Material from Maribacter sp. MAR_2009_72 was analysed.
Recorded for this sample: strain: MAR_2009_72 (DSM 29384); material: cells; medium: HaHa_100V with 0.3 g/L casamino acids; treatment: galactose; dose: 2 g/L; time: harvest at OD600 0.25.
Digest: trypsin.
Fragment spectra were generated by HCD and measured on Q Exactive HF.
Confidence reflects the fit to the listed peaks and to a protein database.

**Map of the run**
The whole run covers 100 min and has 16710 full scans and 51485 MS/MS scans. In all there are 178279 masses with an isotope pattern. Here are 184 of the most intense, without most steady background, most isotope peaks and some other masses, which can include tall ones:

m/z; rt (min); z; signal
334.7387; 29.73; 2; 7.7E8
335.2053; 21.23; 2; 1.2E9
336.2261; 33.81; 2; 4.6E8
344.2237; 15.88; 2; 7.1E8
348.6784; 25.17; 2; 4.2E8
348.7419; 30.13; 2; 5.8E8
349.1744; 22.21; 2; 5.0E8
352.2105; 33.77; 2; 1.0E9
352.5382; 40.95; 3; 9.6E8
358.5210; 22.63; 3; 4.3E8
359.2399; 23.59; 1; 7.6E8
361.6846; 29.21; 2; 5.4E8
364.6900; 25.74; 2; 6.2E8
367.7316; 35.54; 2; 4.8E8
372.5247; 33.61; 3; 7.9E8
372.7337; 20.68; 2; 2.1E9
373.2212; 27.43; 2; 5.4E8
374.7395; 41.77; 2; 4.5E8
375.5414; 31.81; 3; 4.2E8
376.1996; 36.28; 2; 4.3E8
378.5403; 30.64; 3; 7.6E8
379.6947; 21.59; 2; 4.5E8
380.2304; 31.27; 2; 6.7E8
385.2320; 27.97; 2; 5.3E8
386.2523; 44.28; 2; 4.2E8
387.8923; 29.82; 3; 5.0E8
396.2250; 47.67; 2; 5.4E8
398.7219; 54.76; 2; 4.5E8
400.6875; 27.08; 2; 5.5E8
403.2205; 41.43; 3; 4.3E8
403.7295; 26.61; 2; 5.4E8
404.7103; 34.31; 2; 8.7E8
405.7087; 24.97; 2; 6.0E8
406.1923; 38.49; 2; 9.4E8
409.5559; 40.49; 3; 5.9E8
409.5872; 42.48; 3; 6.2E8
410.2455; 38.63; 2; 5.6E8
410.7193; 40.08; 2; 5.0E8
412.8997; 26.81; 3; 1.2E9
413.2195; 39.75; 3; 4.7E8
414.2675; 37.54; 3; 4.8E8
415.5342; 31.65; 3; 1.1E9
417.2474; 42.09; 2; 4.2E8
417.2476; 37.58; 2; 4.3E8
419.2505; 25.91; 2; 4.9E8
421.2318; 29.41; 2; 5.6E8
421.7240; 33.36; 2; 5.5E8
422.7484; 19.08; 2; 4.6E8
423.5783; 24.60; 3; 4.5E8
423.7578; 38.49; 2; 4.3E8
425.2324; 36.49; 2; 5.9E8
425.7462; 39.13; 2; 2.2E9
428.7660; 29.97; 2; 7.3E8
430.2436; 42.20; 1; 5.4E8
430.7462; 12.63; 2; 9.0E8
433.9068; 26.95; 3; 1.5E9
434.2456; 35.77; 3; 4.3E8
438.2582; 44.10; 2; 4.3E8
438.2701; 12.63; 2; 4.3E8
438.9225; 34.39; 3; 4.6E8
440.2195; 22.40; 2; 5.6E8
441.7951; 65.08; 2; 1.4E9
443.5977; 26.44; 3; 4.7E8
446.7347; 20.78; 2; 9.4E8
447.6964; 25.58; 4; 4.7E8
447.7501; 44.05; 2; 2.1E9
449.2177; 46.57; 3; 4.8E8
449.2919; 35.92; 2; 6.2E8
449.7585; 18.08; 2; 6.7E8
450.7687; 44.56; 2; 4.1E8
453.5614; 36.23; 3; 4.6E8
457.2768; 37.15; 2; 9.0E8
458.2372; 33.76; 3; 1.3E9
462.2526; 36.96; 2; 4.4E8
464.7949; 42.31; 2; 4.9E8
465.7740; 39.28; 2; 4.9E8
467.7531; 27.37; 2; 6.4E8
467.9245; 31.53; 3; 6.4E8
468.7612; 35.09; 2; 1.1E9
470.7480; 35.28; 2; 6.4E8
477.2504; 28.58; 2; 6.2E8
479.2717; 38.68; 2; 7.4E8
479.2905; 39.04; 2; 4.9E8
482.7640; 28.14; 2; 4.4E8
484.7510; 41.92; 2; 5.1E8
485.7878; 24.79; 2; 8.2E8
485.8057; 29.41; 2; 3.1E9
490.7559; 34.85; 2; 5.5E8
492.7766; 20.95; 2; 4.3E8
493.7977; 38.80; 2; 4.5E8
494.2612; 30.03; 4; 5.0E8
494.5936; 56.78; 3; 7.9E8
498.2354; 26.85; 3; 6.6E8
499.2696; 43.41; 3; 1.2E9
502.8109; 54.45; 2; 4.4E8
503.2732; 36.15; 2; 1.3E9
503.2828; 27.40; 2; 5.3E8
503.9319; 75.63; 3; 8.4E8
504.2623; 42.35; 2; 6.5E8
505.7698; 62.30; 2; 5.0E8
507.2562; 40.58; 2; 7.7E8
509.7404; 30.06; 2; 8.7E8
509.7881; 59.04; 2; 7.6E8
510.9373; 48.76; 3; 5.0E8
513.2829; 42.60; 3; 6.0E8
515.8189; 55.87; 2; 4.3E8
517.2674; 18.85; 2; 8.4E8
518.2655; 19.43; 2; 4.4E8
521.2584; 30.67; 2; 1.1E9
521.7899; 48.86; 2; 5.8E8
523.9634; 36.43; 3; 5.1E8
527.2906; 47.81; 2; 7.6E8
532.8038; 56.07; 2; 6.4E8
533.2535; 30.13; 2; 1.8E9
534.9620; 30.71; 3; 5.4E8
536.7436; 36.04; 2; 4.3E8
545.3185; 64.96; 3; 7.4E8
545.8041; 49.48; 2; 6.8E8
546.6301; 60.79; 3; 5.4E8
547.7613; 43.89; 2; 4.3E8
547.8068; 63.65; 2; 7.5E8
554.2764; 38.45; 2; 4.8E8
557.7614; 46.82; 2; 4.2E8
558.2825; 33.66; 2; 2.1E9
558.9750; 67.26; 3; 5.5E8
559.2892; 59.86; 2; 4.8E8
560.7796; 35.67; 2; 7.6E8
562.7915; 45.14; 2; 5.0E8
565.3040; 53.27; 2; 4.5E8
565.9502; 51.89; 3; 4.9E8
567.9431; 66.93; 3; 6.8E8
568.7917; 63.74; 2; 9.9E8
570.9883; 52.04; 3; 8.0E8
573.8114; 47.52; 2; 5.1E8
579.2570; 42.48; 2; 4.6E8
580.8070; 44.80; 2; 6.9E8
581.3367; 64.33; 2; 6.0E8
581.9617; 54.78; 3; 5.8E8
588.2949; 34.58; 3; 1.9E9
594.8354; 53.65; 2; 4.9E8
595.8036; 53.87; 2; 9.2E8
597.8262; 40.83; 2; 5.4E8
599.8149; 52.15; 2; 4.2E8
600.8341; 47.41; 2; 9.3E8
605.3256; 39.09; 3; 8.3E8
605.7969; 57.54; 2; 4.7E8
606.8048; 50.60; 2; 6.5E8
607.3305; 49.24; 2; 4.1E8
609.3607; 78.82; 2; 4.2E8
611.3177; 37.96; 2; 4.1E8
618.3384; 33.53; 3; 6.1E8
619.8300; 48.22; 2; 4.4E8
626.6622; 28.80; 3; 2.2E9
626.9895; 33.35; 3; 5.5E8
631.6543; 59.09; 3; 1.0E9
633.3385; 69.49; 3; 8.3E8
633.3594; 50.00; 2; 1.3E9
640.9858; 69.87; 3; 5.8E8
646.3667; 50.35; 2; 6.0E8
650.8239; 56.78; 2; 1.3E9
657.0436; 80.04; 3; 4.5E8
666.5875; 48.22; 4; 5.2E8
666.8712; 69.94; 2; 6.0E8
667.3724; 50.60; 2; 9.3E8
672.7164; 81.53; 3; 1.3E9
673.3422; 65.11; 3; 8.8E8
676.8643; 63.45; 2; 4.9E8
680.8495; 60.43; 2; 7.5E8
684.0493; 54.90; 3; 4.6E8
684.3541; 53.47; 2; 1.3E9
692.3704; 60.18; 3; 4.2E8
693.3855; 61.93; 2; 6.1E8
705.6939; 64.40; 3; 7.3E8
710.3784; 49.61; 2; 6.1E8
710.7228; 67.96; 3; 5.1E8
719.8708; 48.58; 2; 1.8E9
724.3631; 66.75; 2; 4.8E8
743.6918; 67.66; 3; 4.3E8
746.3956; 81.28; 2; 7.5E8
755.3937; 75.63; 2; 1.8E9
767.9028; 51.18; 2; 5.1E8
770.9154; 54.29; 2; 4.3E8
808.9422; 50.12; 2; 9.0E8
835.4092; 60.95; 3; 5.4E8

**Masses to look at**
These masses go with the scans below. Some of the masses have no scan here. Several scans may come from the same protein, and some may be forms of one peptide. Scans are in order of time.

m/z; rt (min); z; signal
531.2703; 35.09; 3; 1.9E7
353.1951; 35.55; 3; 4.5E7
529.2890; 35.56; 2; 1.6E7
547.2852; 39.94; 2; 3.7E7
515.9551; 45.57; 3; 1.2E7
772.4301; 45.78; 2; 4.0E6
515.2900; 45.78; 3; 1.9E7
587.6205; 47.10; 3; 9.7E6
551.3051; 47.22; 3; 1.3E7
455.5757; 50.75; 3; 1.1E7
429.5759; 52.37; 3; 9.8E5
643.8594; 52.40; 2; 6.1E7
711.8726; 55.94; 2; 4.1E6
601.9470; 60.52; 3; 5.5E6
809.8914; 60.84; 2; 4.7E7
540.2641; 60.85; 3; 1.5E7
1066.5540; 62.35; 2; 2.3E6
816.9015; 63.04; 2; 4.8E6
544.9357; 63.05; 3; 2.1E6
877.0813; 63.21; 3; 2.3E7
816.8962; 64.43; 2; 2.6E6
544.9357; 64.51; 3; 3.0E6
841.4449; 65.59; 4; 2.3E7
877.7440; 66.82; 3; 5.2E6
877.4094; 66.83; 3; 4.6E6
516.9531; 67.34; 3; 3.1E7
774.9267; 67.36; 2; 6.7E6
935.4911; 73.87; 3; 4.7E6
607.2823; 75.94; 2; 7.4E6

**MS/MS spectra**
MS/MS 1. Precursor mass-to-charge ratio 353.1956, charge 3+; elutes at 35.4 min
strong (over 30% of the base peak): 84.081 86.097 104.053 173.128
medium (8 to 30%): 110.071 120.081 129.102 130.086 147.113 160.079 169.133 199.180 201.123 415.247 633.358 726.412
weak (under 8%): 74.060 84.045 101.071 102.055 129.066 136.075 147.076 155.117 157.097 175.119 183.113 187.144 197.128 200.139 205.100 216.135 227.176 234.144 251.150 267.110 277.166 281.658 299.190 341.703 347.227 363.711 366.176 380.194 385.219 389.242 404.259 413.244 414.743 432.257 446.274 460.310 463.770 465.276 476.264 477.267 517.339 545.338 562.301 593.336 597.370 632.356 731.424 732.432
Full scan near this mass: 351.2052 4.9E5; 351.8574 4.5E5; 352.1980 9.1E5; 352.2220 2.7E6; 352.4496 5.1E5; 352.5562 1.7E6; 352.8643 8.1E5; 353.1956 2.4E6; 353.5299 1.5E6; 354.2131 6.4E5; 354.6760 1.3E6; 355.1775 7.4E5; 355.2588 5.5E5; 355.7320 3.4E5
Best match: MTVEHLLSK - fairly high, 85%; MTVEHLISK - very low, 15%
Source protein: 6-phosphogluconolactonase (pgl, A0ABY0U8Q4, Maribacter dokdonensis)
Interpreted peaks for the first candidate: 86.097 = imm L/I, 104.053 = imm M, 84.081 = imm K-17, 173.128 = internal-TV-28, 199.180 = internal-LL-28, 129.102 = y1-18, 147.113 = y1, 110.071 = imm H, 726.412 = y6, 201.123 = internal-TV, 130.086 = y1-17, 597.370 = y5, 234.144 = y2, 84.045 = imm E-18, 347.227 = y3, 460.310 = y4, 183.113 = internal-TV-18, 380.194 = internal-EHL, 413.244 = y7^2, 102.055 = imm E, 74.060 = y1^2, 251.150 = internal-HL, 227.176 = internal-LL, 299.190 = y5^2, 267.110 = internal-EH, 366.176 = internal-VEH, 363.711 = y6^2, 205.100 = a2, 463.770 = y8^2, 216.135 = y2-18

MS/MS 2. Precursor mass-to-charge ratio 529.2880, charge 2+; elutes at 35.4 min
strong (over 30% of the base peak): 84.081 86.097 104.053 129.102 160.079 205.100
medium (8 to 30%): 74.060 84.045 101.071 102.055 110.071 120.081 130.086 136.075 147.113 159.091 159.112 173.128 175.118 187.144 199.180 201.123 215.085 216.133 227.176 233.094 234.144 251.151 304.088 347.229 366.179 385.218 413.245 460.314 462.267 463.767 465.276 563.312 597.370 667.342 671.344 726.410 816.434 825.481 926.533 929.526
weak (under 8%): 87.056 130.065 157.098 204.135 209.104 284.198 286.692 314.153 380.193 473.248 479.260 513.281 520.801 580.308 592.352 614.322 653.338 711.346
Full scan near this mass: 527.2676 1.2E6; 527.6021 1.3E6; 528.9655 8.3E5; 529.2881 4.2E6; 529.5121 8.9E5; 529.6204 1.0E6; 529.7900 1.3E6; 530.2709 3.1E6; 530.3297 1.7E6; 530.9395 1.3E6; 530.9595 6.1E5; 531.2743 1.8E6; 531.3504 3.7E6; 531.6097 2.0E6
The same neutral mass as scan 1, at another charge and at about the same time. Recurring here: scan 1's y1, y2, y3, y4, y5, y6, y7^2 and y8^2.
Best match: MTVEHLLSK - fairly high, 85%; MTVEHLISK - very low, 15%
Source protein: 6-phosphogluconolactonase (pgl, A0ABY0U8Q4, Maribacter dokdonensis)
Interpreted peaks for the first candidate: 86.097 = imm L/I, 129.102 = y1-18, 104.053 = imm M, 84.081 = imm K-17, 205.100 = a2, 110.071 = imm H, 147.113 = y1, 726.410 = y6, 825.481 = y7, 233.094 = b2, 199.180 = internal-LL-28, 597.370 = y5, 215.085 = b2-18, 234.144 = y2, 130.086 = y1-17, 926.533 = y8, 173.128 = internal-TV-28, 201.123 = internal-TV, 84.045 = imm E-18, 463.767 = y8^2, 74.060 = imm T, 216.133 = y2-18, 460.314 = y4, 227.176 = internal-LL, 102.055 = imm E, 413.245 = y7^2, 251.151 = internal-HL, 347.229 = y3, 366.179 = internal-VEH, 380.193 = internal-EHL, 479.260 = internal-VEHL, 711.346 = b6, 314.153 = b3-18

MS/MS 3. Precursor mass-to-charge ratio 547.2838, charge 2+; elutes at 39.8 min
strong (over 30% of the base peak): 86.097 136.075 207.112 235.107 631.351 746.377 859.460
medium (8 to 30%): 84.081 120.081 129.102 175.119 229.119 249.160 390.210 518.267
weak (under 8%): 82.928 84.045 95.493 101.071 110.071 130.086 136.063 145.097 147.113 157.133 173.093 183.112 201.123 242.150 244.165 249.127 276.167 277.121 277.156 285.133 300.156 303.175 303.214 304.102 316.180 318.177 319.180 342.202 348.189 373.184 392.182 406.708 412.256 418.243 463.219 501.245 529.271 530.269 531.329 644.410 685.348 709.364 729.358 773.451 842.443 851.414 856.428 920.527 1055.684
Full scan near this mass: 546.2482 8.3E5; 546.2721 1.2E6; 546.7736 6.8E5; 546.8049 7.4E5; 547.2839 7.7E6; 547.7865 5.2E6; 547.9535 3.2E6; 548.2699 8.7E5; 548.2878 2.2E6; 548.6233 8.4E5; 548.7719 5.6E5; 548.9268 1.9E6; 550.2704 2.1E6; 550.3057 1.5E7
Best match: AYLDLQNTR - high, 99%
Interpreted peaks: 207.112 = a2, 136.075 = imm Y, 746.377 = y6, 86.097 = imm L/I, 235.107 = b2, 631.351 = y5, 859.460 = y7, 518.267 = y4, 175.119 = y1, 390.210 = y3, 249.160 = internal-YL-28, 229.119 = internal-LD, 373.184 = y3-17, 463.219 = b4, 201.123 = internal-LD-28, 277.156 = internal-YL, 84.045 = imm Q-17, 276.167 = y2, 348.189 = b3, 842.443 = y7-17, 392.182 = internal-YLD, 316.180 = y5^2, 729.358 = y6-17, 342.202 = internal-LDL, 501.245 = y4-17, 242.150 = internal-LQ, 101.071 = imm Q

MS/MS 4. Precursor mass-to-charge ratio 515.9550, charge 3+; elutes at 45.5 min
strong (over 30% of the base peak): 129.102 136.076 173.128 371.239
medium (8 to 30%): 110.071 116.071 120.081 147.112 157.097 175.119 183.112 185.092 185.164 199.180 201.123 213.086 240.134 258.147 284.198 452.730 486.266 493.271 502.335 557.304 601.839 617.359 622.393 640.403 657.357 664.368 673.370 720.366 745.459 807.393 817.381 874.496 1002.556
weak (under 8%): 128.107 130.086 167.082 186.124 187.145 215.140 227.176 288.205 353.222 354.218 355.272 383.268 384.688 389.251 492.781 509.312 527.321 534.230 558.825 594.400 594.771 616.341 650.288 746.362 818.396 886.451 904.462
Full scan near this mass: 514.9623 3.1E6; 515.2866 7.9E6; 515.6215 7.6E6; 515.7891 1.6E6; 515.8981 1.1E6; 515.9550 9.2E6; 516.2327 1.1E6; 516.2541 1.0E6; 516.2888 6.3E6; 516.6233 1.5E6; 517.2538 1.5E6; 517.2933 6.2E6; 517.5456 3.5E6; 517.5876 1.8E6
Best match: EKILGVPSYADPVR selected as M+2 - high, 99%
Source protein: Quinol:cytochrome c oxidoreductase monoheme cytochrome subunit (SAMN05192540_1746, A0A1H4MTM7, Maribacter dokdonensis)
Interpreted peaks: 371.239 = y3, 136.076 = imm Y, 807.393 = y7, 557.304 = y5, 175.119 = y1, 720.366 = y6, 452.730 = y8^2, 622.393 = b6-18, 486.266 = y4, 240.134 = b2-18, 640.403 = b6, 258.147 = b2, 284.198 = internal-ILG, 904.462 = y8, 886.451 = y8-18, 354.218 = y3-17, 353.222 = b3-18, 355.272 = internal-KIL, 383.268 = internal-ILGV, 186.124 = y3^2

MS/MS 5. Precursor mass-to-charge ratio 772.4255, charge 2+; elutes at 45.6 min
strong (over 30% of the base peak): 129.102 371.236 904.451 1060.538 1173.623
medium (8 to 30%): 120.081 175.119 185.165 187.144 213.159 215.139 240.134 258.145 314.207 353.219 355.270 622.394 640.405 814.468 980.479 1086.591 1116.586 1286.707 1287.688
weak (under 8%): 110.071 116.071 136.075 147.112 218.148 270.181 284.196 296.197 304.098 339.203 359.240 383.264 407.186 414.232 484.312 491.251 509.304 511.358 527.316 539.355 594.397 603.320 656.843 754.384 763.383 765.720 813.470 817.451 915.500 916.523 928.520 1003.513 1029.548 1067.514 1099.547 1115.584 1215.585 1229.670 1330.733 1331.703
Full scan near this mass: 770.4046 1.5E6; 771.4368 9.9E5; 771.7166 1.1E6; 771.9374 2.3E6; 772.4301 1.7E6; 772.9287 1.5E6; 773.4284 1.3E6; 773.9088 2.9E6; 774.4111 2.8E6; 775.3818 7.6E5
Best match: EKILGVPSYADPVR - high, 99%
Source protein: Quinol:cytochrome c oxidoreductase monoheme cytochrome subunit (SAMN05192540_1746, A0A1H4MTM7, Maribacter dokdonensis)
Interpreted peaks: 904.451 = y8, 371.236 = b3, 1060.538 = y10, 1173.623 = b11, 240.134 = b2-18, 258.145 = b2, 1286.707 = y12, 640.405 = b6, 622.394 = b6-18, 175.119 = y1, 353.219 = b3-18, 355.270 = internal-KIL, 270.181 = internal-LGV, 383.264 = internal-ILGV, 1003.513 = y9, 484.312 = b4, 284.196 = internal-ILG, 136.075 = imm Y

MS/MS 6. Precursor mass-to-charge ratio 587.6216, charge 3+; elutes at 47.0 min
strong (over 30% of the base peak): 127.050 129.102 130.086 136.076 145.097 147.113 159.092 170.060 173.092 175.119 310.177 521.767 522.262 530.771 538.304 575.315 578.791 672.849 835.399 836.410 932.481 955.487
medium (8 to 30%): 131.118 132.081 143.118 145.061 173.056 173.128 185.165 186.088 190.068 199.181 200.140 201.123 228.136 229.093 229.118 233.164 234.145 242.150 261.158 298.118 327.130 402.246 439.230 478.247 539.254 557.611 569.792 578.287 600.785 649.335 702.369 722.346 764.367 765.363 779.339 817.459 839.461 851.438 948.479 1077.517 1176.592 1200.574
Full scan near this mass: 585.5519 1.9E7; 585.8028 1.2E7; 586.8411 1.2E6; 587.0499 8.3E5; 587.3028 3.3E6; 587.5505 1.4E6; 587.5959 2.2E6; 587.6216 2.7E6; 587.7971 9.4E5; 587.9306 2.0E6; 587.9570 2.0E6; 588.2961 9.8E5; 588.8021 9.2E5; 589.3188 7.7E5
Best match: GDGQNIVEIADKDMQK - high, 99%
Interpreted peaks: 129.102 = y1-18, 147.113 = y1, 130.086 = y1-17, 836.410 = y7+i, 835.399 = y7, 1077.517 = y9, 948.479 = y8, 1176.592 = y10, 173.056 = b2, 764.367 = y6, 649.335 = y5, 702.369 = y12^2, 145.061 = a2

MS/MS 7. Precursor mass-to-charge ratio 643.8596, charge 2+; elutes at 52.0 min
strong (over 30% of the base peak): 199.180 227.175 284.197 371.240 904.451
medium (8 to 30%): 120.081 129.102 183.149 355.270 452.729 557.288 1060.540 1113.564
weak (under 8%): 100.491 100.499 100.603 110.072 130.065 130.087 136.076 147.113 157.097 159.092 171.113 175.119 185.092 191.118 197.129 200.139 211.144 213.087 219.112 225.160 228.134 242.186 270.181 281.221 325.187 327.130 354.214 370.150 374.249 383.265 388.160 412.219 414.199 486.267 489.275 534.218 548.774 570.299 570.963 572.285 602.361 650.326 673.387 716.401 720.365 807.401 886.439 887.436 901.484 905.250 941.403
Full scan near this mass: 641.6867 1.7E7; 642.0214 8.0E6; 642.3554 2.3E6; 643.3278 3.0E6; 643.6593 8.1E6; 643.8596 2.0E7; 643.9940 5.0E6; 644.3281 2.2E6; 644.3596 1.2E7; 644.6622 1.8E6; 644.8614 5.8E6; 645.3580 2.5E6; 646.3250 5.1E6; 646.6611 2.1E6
Against scan 5, this peptide measures about 257.13 Da lighter. Shared peaks include scan 5's y1, y8 and y10. Shifted by that mass: that scan's b4 to 227.175 (b2 here), b6 to 383.265 (b4 here).
Best match: ILGVPSYADPVR - high, 99%
Source protein: Quinol:cytochrome c oxidoreductase monoheme cytochrome subunit (SAMN05192540_1746, A0A1H4MTM7, Maribacter dokdonensis)
Interpreted peaks: 904.451 = y8, 284.197 = b3, 371.240 = y3, 227.175 = b2, 199.180 = a2, 355.270 = a4, 129.102 = internal-GV-28, 1060.540 = y10, 452.729 = y8^2, 175.119 = y1, 807.401 = y7, 270.181 = internal-LGV, 383.265 = b4, 720.365 = y6, 534.218 = internal-PSYAD, 185.092 = internal-PS, 136.076 = imm Y, 157.097 = internal-GV, 887.436 = y8-18+i, 886.439 = y8-18, 354.214 = y3-17, 171.113 = internal-LG, 486.267 = y4, 197.129 = internal-VP, 213.087 = internal-DP
Looks chimeric with: FAPLNSWPDNANLDKAR, 3+, precursor 643.66. Ions: 219.112 = b2, 374.249 = y3, 489.275 = y4, 602.361 = y5, 716.401 = y6, 901.484 = y8, 1113.564 = y10

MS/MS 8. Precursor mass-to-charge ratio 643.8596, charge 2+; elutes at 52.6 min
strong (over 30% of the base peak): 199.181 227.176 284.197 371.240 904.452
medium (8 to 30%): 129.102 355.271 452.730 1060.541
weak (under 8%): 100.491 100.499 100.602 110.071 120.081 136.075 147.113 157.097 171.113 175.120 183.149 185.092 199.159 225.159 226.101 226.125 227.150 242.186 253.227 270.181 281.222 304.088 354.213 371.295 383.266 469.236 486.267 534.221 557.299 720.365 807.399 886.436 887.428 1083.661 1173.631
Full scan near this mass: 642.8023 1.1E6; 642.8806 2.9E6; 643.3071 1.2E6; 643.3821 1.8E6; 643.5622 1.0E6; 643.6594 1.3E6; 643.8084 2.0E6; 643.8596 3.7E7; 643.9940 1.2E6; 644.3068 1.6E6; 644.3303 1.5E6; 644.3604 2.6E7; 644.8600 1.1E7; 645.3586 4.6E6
Same precursor as scan 7. Recurring here: that scan's y1, y3, y4, y6, y7, y8, y8^2 and y10.
Best match: ILGVPSYADPVR - high, 99%
Source protein: Quinol:cytochrome c oxidoreductase monoheme cytochrome subunit (SAMN05192540_1746, A0A1H4MTM7, Maribacter dokdonensis)
Interpreted peaks: 904.452 = y8, 284.197 = b3, 371.240 = y3, 227.176 = b2, 199.181 = a2, 355.271 = a4, 1060.541 = y10, 452.730 = y8^2, 129.102 = internal-GV-28, 270.181 = internal-LGV, 807.399 = y7, 383.266 = b4, 720.365 = y6, 175.120 = y1, 534.221 = internal-PSYAD, 557.299 = y5, 185.092 = internal-PS, 887.428 = y8-17, 354.213 = y3-17, 157.097 = internal-GV, 171.113 = internal-LG, 486.267 = y4, 136.075 = imm Y, 886.436 = y8-18, 1173.631 = y11, 469.236 = y4-17

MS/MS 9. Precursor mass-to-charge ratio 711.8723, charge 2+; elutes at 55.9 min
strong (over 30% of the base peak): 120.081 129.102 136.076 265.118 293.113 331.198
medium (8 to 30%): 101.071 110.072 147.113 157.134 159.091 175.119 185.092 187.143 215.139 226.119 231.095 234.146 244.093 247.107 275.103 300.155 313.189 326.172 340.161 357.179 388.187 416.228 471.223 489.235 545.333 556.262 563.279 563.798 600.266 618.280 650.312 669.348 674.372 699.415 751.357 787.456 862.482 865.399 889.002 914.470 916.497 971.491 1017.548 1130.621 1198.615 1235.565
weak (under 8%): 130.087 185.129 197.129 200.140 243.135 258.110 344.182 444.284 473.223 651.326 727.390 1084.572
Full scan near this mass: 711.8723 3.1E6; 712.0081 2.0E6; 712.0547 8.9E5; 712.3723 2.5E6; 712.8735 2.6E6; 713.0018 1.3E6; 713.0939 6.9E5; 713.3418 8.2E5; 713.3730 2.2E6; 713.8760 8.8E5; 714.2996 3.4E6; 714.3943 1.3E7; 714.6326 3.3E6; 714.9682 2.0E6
Best match: EYLTELETIPSK - high, 99%
Interpreted peaks: 331.198 = y3, 265.118 = a2, 136.076 = imm Y, 293.113 = b2, 129.102 = y1-18, 1017.548 = y9, 787.456 = y7, 147.113 = y1, 489.235 = b4-18, 618.280 = b5-18, 674.372 = y6, 916.497 = y8, 234.146 = y2, 215.139 = internal-LT, 187.143 = internal-LT-28, 545.333 = y5, 275.103 = b2-18, 185.092 = internal-PS, 313.189 = y3-18, 388.187 = b3-18, 326.172 = internal-LTE-18, 1130.621 = y10, 444.284 = y4, 344.182 = internal-LTE, 197.129 = internal-LT-18, 130.087 = y1-17, 473.223 = internal-TELE, 243.135 = internal-EL
Looks chimeric with: AIDAAWQAAPSWNTSSATER, 3+, precursor 711.67. Ions: 175.119 = y1, 185.129 = b2, 300.155 = b3, 563.279 = y5, 650.312 = y6, 751.357 = y7, 865.399 = y8, 1235.565 = y11

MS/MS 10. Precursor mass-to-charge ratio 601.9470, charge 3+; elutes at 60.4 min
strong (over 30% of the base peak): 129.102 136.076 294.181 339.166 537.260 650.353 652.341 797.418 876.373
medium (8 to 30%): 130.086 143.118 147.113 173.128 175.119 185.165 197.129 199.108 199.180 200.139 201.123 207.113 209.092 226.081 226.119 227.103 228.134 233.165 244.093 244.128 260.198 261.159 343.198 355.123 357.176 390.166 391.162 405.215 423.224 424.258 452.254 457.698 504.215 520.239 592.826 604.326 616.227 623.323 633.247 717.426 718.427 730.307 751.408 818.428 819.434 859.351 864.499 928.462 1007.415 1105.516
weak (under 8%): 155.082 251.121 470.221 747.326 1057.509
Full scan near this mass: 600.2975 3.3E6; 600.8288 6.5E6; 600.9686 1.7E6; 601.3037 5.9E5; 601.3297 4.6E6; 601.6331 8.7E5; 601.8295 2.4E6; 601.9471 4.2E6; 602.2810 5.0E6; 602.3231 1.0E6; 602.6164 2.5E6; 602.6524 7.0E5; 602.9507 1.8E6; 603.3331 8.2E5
Best match: DKPEYNEMFLNEFK - high, 99%
Interpreted peaks: 797.418 = y6, 129.102 = y1-18, 650.353 = y5, 339.166 = internal-LNE-18, 537.260 = y4, 876.373 = b7, 294.181 = y2, 136.076 = imm Y, 928.462 = y7, 226.119 = b2-18, 147.113 = y1, 227.103 = b2-17, 244.093 = internal-NE, 633.247 = internal-PEYNE, 228.134 = internal-LN, 130.086 = y1-17, 233.165 = internal-FL-28, 405.215 = y3-18, 504.215 = b8^2, 390.166 = internal-PEY, 859.351 = b7-17, 357.176 = internal-LNE, 423.224 = y3, 244.128 = b2, 520.239 = y4-17, 391.162 = internal-NEF, 261.159 = internal-FL, 200.139 = internal-LN-28, 226.081 = internal-NE-18, 1007.415 = b8, 730.307 = b6-17, 1057.509 = y8, 470.221 = b4, 747.326 = b6

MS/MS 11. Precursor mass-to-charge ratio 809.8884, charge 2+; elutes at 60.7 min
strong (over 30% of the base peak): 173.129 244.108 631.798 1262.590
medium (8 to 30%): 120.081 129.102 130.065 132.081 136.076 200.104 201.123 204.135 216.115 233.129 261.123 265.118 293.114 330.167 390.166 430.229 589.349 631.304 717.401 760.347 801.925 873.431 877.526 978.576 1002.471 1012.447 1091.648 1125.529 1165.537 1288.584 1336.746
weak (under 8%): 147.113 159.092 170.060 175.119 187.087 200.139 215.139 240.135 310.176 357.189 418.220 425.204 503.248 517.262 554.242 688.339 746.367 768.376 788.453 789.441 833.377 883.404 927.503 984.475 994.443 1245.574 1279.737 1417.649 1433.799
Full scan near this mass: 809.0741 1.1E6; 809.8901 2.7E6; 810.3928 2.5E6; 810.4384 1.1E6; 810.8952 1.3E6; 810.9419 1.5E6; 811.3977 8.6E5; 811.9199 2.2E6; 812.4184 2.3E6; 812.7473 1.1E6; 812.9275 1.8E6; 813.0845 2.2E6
Best match: GWLPYEIENSPEGK - high, 99%
Source protein: Quinol:cytochrome c oxidoreductase monoheme cytochrome subunit (SAMN05192540_1746, A0A1H4MTM7, Maribacter dokdonensis)
Interpreted peaks: 244.108 = b2, 1262.590 = y11, 631.798 = y11^2, 873.431 = y8, 1002.471 = y9, 233.129 = internal-PY-28, 216.115 = a2, 136.076 = imm Y, 430.229 = y4, 1165.537 = y10, 390.166 = internal-PYE, 760.347 = y7, 261.123 = internal-PY, 631.304 = y6, 129.102 = y1-18, 265.118 = internal-YE-28, 293.114 = internal-YE, 204.135 = y2, 517.262 = y5, 159.092 = imm W, 147.113 = y1, 503.248 = internal-LPYE, 688.339 = y12^2, 357.189 = b3, 1245.574 = y11-17

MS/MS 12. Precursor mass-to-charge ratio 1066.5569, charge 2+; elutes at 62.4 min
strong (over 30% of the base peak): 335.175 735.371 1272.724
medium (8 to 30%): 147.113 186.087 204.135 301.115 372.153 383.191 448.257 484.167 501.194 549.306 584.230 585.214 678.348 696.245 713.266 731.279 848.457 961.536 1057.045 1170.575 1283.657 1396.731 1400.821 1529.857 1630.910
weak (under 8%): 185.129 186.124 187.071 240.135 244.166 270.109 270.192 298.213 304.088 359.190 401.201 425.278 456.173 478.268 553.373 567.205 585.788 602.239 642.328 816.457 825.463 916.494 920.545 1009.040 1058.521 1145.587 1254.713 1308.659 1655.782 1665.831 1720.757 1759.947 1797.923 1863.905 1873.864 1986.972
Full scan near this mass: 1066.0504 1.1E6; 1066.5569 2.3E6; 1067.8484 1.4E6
Best match: DANAETEKPTLIIGETIMGK selected as M+1 - high, 99%
Interpreted peaks: 1272.724 = y12, 335.175 = y3, 735.371 = y7, 204.135 = y2, 1400.821 = y13, 372.153 = b4, 301.115 = b3, 1283.657 = b12, 848.457 = y8, 549.306 = y5, 1630.910 = y15, 501.194 = b5, 147.113 = y1, 1396.731 = b13, 584.230 = b6-18, 448.257 = y4, 1529.857 = y14, 961.536 = y9, 585.214 = b6-17, 1057.045 = parent-18^2, 713.266 = b7-18, 1170.575 = b11, 731.279 = b7, 484.167 = b5-17, 186.087 = internal-AN, 678.348 = y6, 602.239 = b6, 642.328 = b12^2, 186.124 = y2-18, 1759.947 = y16, 401.201 = internal-IGET, 359.190 = internal-TEK, 1254.713 = y12-18, 425.278 = internal-PTLI, 187.071 = b2, 1665.831 = b16-18, 585.788 = b11^2

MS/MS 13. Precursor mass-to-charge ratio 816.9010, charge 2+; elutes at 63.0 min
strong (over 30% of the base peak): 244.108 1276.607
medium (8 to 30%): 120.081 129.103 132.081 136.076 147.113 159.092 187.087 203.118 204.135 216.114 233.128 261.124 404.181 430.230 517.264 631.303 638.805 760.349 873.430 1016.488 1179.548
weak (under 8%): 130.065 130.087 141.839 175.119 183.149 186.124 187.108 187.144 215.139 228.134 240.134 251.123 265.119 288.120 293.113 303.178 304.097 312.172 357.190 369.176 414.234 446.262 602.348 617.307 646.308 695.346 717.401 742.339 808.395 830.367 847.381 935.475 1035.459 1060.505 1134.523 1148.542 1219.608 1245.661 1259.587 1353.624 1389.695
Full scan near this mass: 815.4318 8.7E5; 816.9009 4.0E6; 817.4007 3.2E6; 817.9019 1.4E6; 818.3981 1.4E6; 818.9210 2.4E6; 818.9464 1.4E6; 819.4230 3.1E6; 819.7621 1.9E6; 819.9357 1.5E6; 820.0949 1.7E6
Compared with scan 11, this peptide measures about 14.03 Da heavier. The peaks in common include scan 11's b3, y1, y2, y4, y5, y6, y7 and y8. Shifted by that mass, divided by the ion's charge: that scan's y9 to 1016.488, y10 to 1179.548, y11 to 1276.607, y11^2 to 638.805, y12^2 to 695.346.
Best match: GWLPYE[+14.0157]IENSPEGK - fairly high, 90%
Source protein: Quinol:cytochrome c oxidoreductase monoheme cytochrome subunit (SAMN05192540_1746, A0A1H4MTM7, Maribacter dokdonensis)
Interpreted peaks: 244.108 = b2, 1276.607 = y11, 1016.488 = y9, 638.805 = y11^2, 873.430 = y8, 233.128 = internal-PY-28, 216.114 = a2, 404.181 = internal-PYE[+14.0157], 261.124 = internal-PY, 760.349 = y7, 129.103 = y1-18, 430.230 = y4, 136.076 = imm Y, 1179.548 = y10, 204.135 = y2, 631.303 = y6, 517.264 = y5, 159.092 = imm W, 147.113 = y1, 357.190 = b3, 695.346 = y12^2, 1259.587 = y11-17, 130.087 = y1-17, 742.339 = y7-18, 187.108 = y2-17, 646.308 = internal-PYE[+14.0157]IE, 808.395 = parent-17^2, 1389.695 = y12, 186.124 = y2-18, 617.307 = b5

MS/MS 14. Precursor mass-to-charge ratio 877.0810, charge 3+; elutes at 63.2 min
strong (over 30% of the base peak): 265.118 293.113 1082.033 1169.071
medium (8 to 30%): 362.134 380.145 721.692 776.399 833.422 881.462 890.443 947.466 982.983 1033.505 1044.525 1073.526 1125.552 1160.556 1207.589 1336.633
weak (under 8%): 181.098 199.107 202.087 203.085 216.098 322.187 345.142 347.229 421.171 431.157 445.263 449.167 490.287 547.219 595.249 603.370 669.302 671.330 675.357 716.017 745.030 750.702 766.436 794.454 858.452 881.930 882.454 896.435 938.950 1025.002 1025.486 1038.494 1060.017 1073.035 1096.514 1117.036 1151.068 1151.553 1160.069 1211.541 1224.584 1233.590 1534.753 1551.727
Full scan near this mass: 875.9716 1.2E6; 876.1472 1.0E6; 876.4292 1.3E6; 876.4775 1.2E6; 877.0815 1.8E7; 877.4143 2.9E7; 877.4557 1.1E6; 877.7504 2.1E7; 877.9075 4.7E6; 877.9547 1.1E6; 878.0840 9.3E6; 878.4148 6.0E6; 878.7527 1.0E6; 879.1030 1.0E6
Best match: YESSPTANNNPIYNLFETENRR - high, 99%
Interpreted peaks: 1082.033 = y18^2, 1169.071 = y20^2, 265.118 = a2, 293.113 = b2, 982.983 = y16^2, 776.399 = y12^2, 947.466 = y15^2, 1033.505 = y17^2, 1125.552 = y19^2, 1073.526 = y18-17^2, 890.443 = y14^2, 362.134 = b3-18, 833.422 = y13^2, 1160.556 = y20-17^2, 380.145 = b3, 449.167 = b4-18, 1233.590 = y21^2, 345.142 = internal-TEN, 938.950 = y15-17^2, 1160.069 = y20-18^2, 199.107 = internal-PT, 445.263 = y3, 1073.035 = y18-18^2, 1534.753 = y12-17, 1117.036 = y19-17^2, 675.357 = y5, 1025.002 = y17-17^2, 1224.584 = y21-18^2, 181.098 = internal-PT-18, 671.330 = y10^2, 750.702 = y19^3, 881.930 = y14-17^2

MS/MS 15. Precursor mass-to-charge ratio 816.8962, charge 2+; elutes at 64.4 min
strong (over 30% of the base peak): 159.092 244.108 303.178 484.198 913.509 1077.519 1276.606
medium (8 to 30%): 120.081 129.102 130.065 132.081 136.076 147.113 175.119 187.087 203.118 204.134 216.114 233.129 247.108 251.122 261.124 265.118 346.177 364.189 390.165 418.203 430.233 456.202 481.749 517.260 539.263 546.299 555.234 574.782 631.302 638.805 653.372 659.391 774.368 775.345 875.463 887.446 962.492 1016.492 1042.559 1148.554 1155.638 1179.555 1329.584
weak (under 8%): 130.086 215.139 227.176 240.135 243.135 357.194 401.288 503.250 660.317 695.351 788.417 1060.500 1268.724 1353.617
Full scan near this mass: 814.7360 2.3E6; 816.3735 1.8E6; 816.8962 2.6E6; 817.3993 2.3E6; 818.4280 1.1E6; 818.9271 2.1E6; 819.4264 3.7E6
Same precursor as scan 13. A modification may sit on another residue here, which would move the fragments between the two sites. Shared peaks include that scan's y4, y5, y6, y9, y10, y11, y11^2 and y12^2.
Best match: GWLPYEIE[+14.0157]NSPEGK - fairly high, 90%
Source protein: Quinol:cytochrome c oxidoreductase monoheme cytochrome subunit (SAMN05192540_1746, A0A1H4MTM7, Maribacter dokdonensis)
Interpreted peaks: 244.108 = b2, 159.092 = imm W, 1276.606 = y11, 638.805 = y11^2, 1016.492 = y9, 136.076 = imm Y, 216.114 = a2, 129.102 = y1-18, 887.446 = y8, 774.368 = y7, 390.165 = internal-PYE, 430.233 = y4, 1179.555 = y10, 631.302 = y6, 147.113 = y1, 204.134 = y2, 517.260 = y5, 503.250 = internal-LPYE, 130.086 = y1-17, 357.194 = b3, 695.351 = y12^2

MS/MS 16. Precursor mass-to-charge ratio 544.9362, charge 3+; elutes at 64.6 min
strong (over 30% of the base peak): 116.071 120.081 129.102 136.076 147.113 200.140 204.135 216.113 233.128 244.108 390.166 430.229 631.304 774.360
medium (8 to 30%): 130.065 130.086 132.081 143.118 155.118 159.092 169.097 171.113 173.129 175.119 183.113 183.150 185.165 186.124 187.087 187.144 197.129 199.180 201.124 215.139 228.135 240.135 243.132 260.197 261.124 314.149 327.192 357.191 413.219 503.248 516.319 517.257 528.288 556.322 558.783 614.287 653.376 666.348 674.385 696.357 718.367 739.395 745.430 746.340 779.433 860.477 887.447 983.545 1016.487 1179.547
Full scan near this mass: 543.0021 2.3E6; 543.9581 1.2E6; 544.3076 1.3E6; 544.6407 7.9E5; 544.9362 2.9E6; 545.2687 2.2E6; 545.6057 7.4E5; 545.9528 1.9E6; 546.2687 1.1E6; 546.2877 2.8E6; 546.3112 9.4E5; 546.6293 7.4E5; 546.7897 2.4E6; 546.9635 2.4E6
Same neutral mass as scan 13, at another charge, but 2 min later. A modification may sit on another residue here, which would move the fragments between the two sites. The peaks in common include that scan's b3, y1, y2, y4, y5, y6, y9 and y10.
Best match: GWLPYEIE[+14.0157]NSPEGK - fairly high, 90%
Source protein: Quinol:cytochrome c oxidoreductase monoheme cytochrome subunit (SAMN05192540_1746, A0A1H4MTM7, Maribacter dokdonensis)
Interpreted peaks: 244.108 = b2, 136.076 = imm Y, 129.102 = y1-18, 430.229 = y4, 631.304 = y6, 390.166 = internal-PYE, 216.113 = a2, 204.135 = y2, 147.113 = y1, 774.360 = y7, 517.257 = y5, 887.447 = y8, 130.086 = y1-17, 159.092 = imm W, 1016.487 = y9, 503.248 = internal-LPYE, 1179.547 = y10, 357.191 = b3, 746.340 = b6, 186.124 = y2-18

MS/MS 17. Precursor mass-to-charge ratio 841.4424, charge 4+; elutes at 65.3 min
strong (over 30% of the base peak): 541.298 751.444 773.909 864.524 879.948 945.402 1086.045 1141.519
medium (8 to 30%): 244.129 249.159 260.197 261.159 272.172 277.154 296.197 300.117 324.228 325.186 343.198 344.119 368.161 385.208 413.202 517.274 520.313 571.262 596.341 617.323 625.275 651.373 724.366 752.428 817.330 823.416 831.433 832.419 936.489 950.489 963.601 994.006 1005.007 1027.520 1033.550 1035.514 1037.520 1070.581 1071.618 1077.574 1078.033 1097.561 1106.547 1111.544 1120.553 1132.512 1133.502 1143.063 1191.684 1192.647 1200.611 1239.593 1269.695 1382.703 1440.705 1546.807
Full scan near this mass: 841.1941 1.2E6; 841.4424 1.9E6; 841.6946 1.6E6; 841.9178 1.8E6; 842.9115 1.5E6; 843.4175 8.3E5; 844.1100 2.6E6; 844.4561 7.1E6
Best match: KDPTVPLIVNNPSDLPDPSTIDRVEEPYIK selected as M+1 - fairly high, 95%
Interpreted peaks: 773.909 = y13^2, 879.948 = y15^2, 1086.045 = y19^2, 541.298 = b5, 864.524 = b8, 751.444 = b7, 936.489 = y16^2, 520.313 = y4, 1546.807 = y13, 300.117 = internal-PSD, 1037.520 = y18^2, 1191.684 = b11, 413.202 = internal-DPTV, 724.366 = y19^3, 244.129 = b2, 831.433 = y14^2, 994.006 = y17^2, 260.197 = y2, 249.159 = internal-YI-28, 324.228 = internal-PLI, 596.341 = b11^2, 325.186 = y5^2, 1143.063 = y20^2, 277.154 = internal-YI

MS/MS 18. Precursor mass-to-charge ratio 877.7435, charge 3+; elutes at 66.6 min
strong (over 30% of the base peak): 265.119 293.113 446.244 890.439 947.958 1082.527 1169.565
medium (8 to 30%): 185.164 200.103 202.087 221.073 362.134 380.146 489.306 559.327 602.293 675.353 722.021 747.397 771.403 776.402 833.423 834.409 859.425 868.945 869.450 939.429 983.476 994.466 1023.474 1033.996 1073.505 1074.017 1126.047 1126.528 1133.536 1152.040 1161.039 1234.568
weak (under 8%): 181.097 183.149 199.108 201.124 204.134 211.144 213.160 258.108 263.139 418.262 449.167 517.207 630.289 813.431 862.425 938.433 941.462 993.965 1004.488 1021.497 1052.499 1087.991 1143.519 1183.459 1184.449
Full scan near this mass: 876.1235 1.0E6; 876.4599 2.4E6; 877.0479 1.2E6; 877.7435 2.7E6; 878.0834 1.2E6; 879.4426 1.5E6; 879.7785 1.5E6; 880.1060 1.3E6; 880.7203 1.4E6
Best match: YESSPTAN[+0.9840]NNPIYNLFETENRR selected as M+1 - medium, 80%; YESSPTANN[+0.9840]NPIYNLFETENRR selected as M+1 - very low, 5%
Interpreted peaks for the first candidate: 1082.527 = y18^2, 265.119 = a2, 293.113 = b2, 1169.565 = y20^2, 890.439 = y14^2, 947.958 = y15^2, 983.476 = y16^2, 776.402 = y12^2, 1033.996 = y17^2, 1126.047 = y19^2, 1074.017 = y18-17^2, 833.423 = y13^2, 362.134 = b3-18, 675.353 = y5, 1161.039 = y20-17^2, 380.146 = b3, 183.149 = internal-PI-28, 449.167 = b4-18, 199.108 = internal-PT, 211.144 = internal-PI, 181.097 = internal-PT-18

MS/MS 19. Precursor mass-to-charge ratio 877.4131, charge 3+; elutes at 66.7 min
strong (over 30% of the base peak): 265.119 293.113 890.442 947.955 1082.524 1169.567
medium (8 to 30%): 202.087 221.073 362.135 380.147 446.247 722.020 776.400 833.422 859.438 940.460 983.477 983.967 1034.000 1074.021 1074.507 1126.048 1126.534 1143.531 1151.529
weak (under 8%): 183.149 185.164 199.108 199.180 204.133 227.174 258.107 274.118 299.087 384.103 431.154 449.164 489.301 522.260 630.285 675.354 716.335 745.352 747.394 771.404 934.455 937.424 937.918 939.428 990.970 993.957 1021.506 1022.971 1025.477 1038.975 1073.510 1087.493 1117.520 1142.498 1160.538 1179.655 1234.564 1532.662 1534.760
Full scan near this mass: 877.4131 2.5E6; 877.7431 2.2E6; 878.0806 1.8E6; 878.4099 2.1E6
Against scan 14, the neutral mass is about 1.00 Da heavier. Recurring here: that scan's b2, b3, y5, y12^2, y13^2 and y14^2. Shifted by that mass, divided by the ion's charge: scan 14's y15^2 to 947.955, y16^2 to 983.477, y17^2 to 1034.000, y18^2 to 1082.524, y19^2 to 1126.048.
Best match: YESSPTAN[+0.9840]NNPIYNLFETENRR - fairly high, 85%
Interpreted peaks: 1082.524 = y18^2, 265.119 = a2, 1169.567 = y20^2, 293.113 = b2, 890.442 = y14^2, 947.955 = y15^2, 983.477 = y16^2, 776.400 = y12^2, 1034.000 = y17^2, 1126.048 = y19^2, 833.422 = y13^2, 1074.021 = y18-17^2, 362.135 = b3-18, 380.147 = b3, 1073.510 = y18-18^2, 449.164 = b4-18, 1025.477 = y17-17^2, 675.354 = y5, 1117.520 = y19-17^2, 199.108 = internal-PT, 1534.760 = y12-17

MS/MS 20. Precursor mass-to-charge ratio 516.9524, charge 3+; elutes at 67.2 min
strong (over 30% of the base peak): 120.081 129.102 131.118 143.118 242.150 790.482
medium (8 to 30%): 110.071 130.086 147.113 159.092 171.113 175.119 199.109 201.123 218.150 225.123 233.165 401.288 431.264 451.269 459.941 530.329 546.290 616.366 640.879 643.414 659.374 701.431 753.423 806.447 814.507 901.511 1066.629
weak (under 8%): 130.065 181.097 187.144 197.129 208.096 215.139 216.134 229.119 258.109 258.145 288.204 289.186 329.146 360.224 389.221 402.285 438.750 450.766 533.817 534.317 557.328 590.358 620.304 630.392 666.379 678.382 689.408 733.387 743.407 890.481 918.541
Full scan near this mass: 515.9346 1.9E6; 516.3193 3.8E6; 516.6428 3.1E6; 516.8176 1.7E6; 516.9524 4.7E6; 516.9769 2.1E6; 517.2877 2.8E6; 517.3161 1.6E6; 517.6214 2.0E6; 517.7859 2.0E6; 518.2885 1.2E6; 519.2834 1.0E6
Best match: TKDLVWFLDAAAAK - high, 99%
Source protein: 6-phosphogluconolactonase (pgl, A0ABY0U8Q4, Maribacter dokdonensis)
Interpreted peaks: 120.081 = imm F, 129.102 = y1-18, 546.290 = y6, 159.092 = imm W, 659.374 = y7, 147.113 = y1, 130.086 = y1-17, 806.447 = y8, 431.264 = y5, 218.150 = y2, 201.123 = y2-17, 743.407 = b6, 258.109 = internal-DAA, 557.328 = b5, 216.134 = y5^2, 329.146 = internal-DAAA, 890.481 = b7, 289.186 = y3, 360.224 = y4
Looks chimeric with: SKFEQLIADLVKR, 3+, precursor 516.31. Ions: 175.119 = y1, 402.285 = y3, 620.304 = b5, 630.392 = y5, 701.431 = y6, 733.387 = b6

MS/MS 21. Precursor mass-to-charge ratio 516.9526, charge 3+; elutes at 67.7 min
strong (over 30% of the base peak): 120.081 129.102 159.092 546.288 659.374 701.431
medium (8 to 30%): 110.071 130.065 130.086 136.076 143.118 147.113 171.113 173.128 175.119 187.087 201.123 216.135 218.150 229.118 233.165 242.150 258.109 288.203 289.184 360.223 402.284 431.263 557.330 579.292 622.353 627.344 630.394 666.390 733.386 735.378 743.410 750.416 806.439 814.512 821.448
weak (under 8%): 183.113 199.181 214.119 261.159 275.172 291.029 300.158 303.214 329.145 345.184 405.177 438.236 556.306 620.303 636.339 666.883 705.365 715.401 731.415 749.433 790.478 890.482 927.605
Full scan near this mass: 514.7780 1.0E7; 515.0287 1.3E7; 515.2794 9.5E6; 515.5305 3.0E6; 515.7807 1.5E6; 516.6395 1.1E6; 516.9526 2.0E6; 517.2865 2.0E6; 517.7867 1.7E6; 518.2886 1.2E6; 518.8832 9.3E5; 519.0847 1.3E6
The same precursor as scan 20. The peaks in common include that scan's y2, y3, y4, y5, y5^2, y6, y7 and y8.
Best match: TKDLVWFLDAAAAK - high, 99%
Source protein: 6-phosphogluconolactonase (pgl, A0ABY0U8Q4, Maribacter dokdonensis)
Interpreted peaks: 120.081 = imm F, 129.102 = y1-18, 159.092 = imm W, 546.288 = y6, 659.374 = y7, 147.113 = y1, 806.439 = y8, 201.123 = y2-17, 431.263 = y5, 557.330 = b5, 218.150 = y2, 216.135 = y5^2, 289.184 = y3, 743.410 = b6, 130.086 = y1-17, 360.223 = y4, 258.109 = internal-DAA, 890.482 = b7, 329.145 = internal-DAAA, 214.119 = internal-AAA, 300.158 = internal-LDA, 715.401 = y13-18^2

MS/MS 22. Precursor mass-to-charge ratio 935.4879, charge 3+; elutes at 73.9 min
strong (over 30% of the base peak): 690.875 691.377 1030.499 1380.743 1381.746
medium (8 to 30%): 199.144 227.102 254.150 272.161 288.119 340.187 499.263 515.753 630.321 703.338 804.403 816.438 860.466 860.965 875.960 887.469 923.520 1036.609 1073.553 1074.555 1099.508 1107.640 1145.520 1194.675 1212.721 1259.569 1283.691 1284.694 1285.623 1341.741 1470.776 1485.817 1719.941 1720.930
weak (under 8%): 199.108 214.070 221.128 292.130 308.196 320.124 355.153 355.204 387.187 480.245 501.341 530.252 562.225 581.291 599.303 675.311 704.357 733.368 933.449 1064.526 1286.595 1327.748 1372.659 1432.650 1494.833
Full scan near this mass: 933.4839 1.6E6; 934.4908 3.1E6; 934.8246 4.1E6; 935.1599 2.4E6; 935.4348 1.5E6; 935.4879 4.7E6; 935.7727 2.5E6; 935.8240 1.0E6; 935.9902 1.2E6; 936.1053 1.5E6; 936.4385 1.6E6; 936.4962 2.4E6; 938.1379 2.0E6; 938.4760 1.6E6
Best match: none found

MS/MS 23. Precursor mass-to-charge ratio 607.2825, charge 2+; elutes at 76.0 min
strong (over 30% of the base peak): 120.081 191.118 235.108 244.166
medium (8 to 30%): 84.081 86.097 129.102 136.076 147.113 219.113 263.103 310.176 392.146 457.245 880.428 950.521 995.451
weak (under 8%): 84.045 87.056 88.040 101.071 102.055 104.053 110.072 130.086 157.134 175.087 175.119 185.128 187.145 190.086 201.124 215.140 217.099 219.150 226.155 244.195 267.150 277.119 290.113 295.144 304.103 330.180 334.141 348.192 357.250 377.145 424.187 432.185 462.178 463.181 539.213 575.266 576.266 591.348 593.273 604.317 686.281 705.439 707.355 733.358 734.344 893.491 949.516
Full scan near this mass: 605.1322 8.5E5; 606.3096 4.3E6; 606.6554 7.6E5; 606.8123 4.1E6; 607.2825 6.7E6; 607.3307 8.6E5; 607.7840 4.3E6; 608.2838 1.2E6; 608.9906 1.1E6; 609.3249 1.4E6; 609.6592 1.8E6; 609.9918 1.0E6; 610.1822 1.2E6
Best match: AFDFEFFYK - high, 99%
Source protein: GLPGLI family protein (SAMN05192545_2588, A0ABY0UQ60, Maribacter dokdonensis)
Interpreted peaks: 120.081 = imm F, 191.118 = a2, 995.451 = y7, 129.102 = y1-18, 219.113 = b2, 392.146 = internal-DFE, 147.113 = y1, 310.176 = y2, 136.076 = imm Y, 880.428 = y6, 457.245 = y3, 84.081 = imm K-17, 604.317 = y4, 277.119 = internal-FE, 733.358 = y5, 539.213 = internal-FDFE, 334.141 = b3, 130.086 = y1-17, 424.187 = internal-FEF, 84.045 = imm E-18, 102.055 = imm E, 88.040 = imm D, 295.144 = internal-FF, 267.150 = internal-FF-28
Looks chimeric with: DFGGMISFIPK, 2+, precursor 606.31. Ions: 244.166 = y2, 263.103 = b2, 357.250 = y3, 377.145 = b4, 591.348 = y5, 949.516 = y9

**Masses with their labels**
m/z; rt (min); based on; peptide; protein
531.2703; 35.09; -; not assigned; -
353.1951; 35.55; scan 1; MTVEHLLSK; pgl
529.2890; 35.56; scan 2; MTVEHLLSK; pgl
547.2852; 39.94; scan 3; AYLDLQNTR; -
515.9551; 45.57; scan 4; EKILGVPSYADPVR selected as M+2; Quinol:cytochrome c oxidoreductase monoheme cytochrome subunit (A0A1H4MTM7)
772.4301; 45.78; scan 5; EKILGVPSYADPVR; Quinol:cytochrome c oxidoreductase monoheme cytochrome subunit (A0A1H4MTM7)
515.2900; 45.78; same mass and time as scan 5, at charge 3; EKILGVPSYADPVR; Quinol:cytochrome c oxidoreductase monoheme cytochrome subunit (A0A1H4MTM7)
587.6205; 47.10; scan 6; GDGQNIVEIADKDMQK; -
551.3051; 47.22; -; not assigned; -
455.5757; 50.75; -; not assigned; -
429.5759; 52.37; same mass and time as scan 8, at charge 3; ILGVPSYADPVR; Quinol:cytochrome c oxidoreductase monoheme cytochrome subunit (A0A1H4MTM7)
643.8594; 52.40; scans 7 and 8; ILGVPSYADPVR; Quinol:cytochrome c oxidoreductase monoheme cytochrome subunit (A0A1H4MTM7)
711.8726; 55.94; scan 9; EYLTELETIPSK; -
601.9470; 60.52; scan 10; DKPEYNEMFLNEFK; -
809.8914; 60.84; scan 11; GWLPYEIENSPEGK; Quinol:cytochrome c oxidoreductase monoheme cytochrome subunit (A0A1H4MTM7)
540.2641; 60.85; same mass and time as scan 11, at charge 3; GWLPYEIENSPEGK; Quinol:cytochrome c oxidoreductase monoheme cytochrome subunit (A0A1H4MTM7)
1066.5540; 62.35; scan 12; DANAETEKPTLIIGETIMGK selected as M+1; -
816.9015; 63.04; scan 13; GWLPYE[+14.0157]IENSPEGK; Quinol:cytochrome c oxidoreductase monoheme cytochrome subunit (A0A1H4MTM7)
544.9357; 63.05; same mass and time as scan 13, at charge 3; GWLPYE[+14.0157]IENSPEGK; Quinol:cytochrome c oxidoreductase monoheme cytochrome subunit (A0A1H4MTM7)
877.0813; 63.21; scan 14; YESSPTANNNPIYNLFETENRR; -
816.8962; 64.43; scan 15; GWLPYEIE[+14.0157]NSPEGK; Quinol:cytochrome c oxidoreductase monoheme cytochrome subunit (A0A1H4MTM7)
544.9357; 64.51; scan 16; GWLPYEIE[+14.0157]NSPEGK; Quinol:cytochrome c oxidoreductase monoheme cytochrome subunit (A0A1H4MTM7)
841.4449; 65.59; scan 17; KDPTVPLIVNNPSDLPDPSTIDRVEEPYIK selected as M+1; -
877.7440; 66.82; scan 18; YESSPTAN[+0.9840]NNPIYNLFETENRR selected as M+1 (uncertain); -
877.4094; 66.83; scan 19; YESSPTAN[+0.9840]NNPIYNLFETENRR; -
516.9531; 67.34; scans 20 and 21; TKDLVWFLDAAAAK; pgl
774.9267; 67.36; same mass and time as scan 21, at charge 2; TKDLVWFLDAAAAK; pgl
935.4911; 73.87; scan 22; not assigned; -
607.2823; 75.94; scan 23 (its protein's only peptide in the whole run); AFDFEFFYK; GLPGLI family protein (A0ABY0UQ60) (rests on one peptide)

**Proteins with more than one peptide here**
- Scans 1, 2, 20 and 21: 2 peptides of 6-phosphogluconolactonase (pgl, A0ABY0U8Q4, Maribacter dokdonensis). These scans cover residues 81-89 and 221-234 of its 241 residues.
- Scans 4, 5, 7, 8, 11, 13, 15 and 16: 3 peptides of Quinol:cytochrome c oxidoreductase monoheme cytochrome subunit (SAMN05192540_1746, A0A1H4MTM7, Maribacter dokdonensis). These scans cover residues 66-79 and 127-140 of its 186 residues.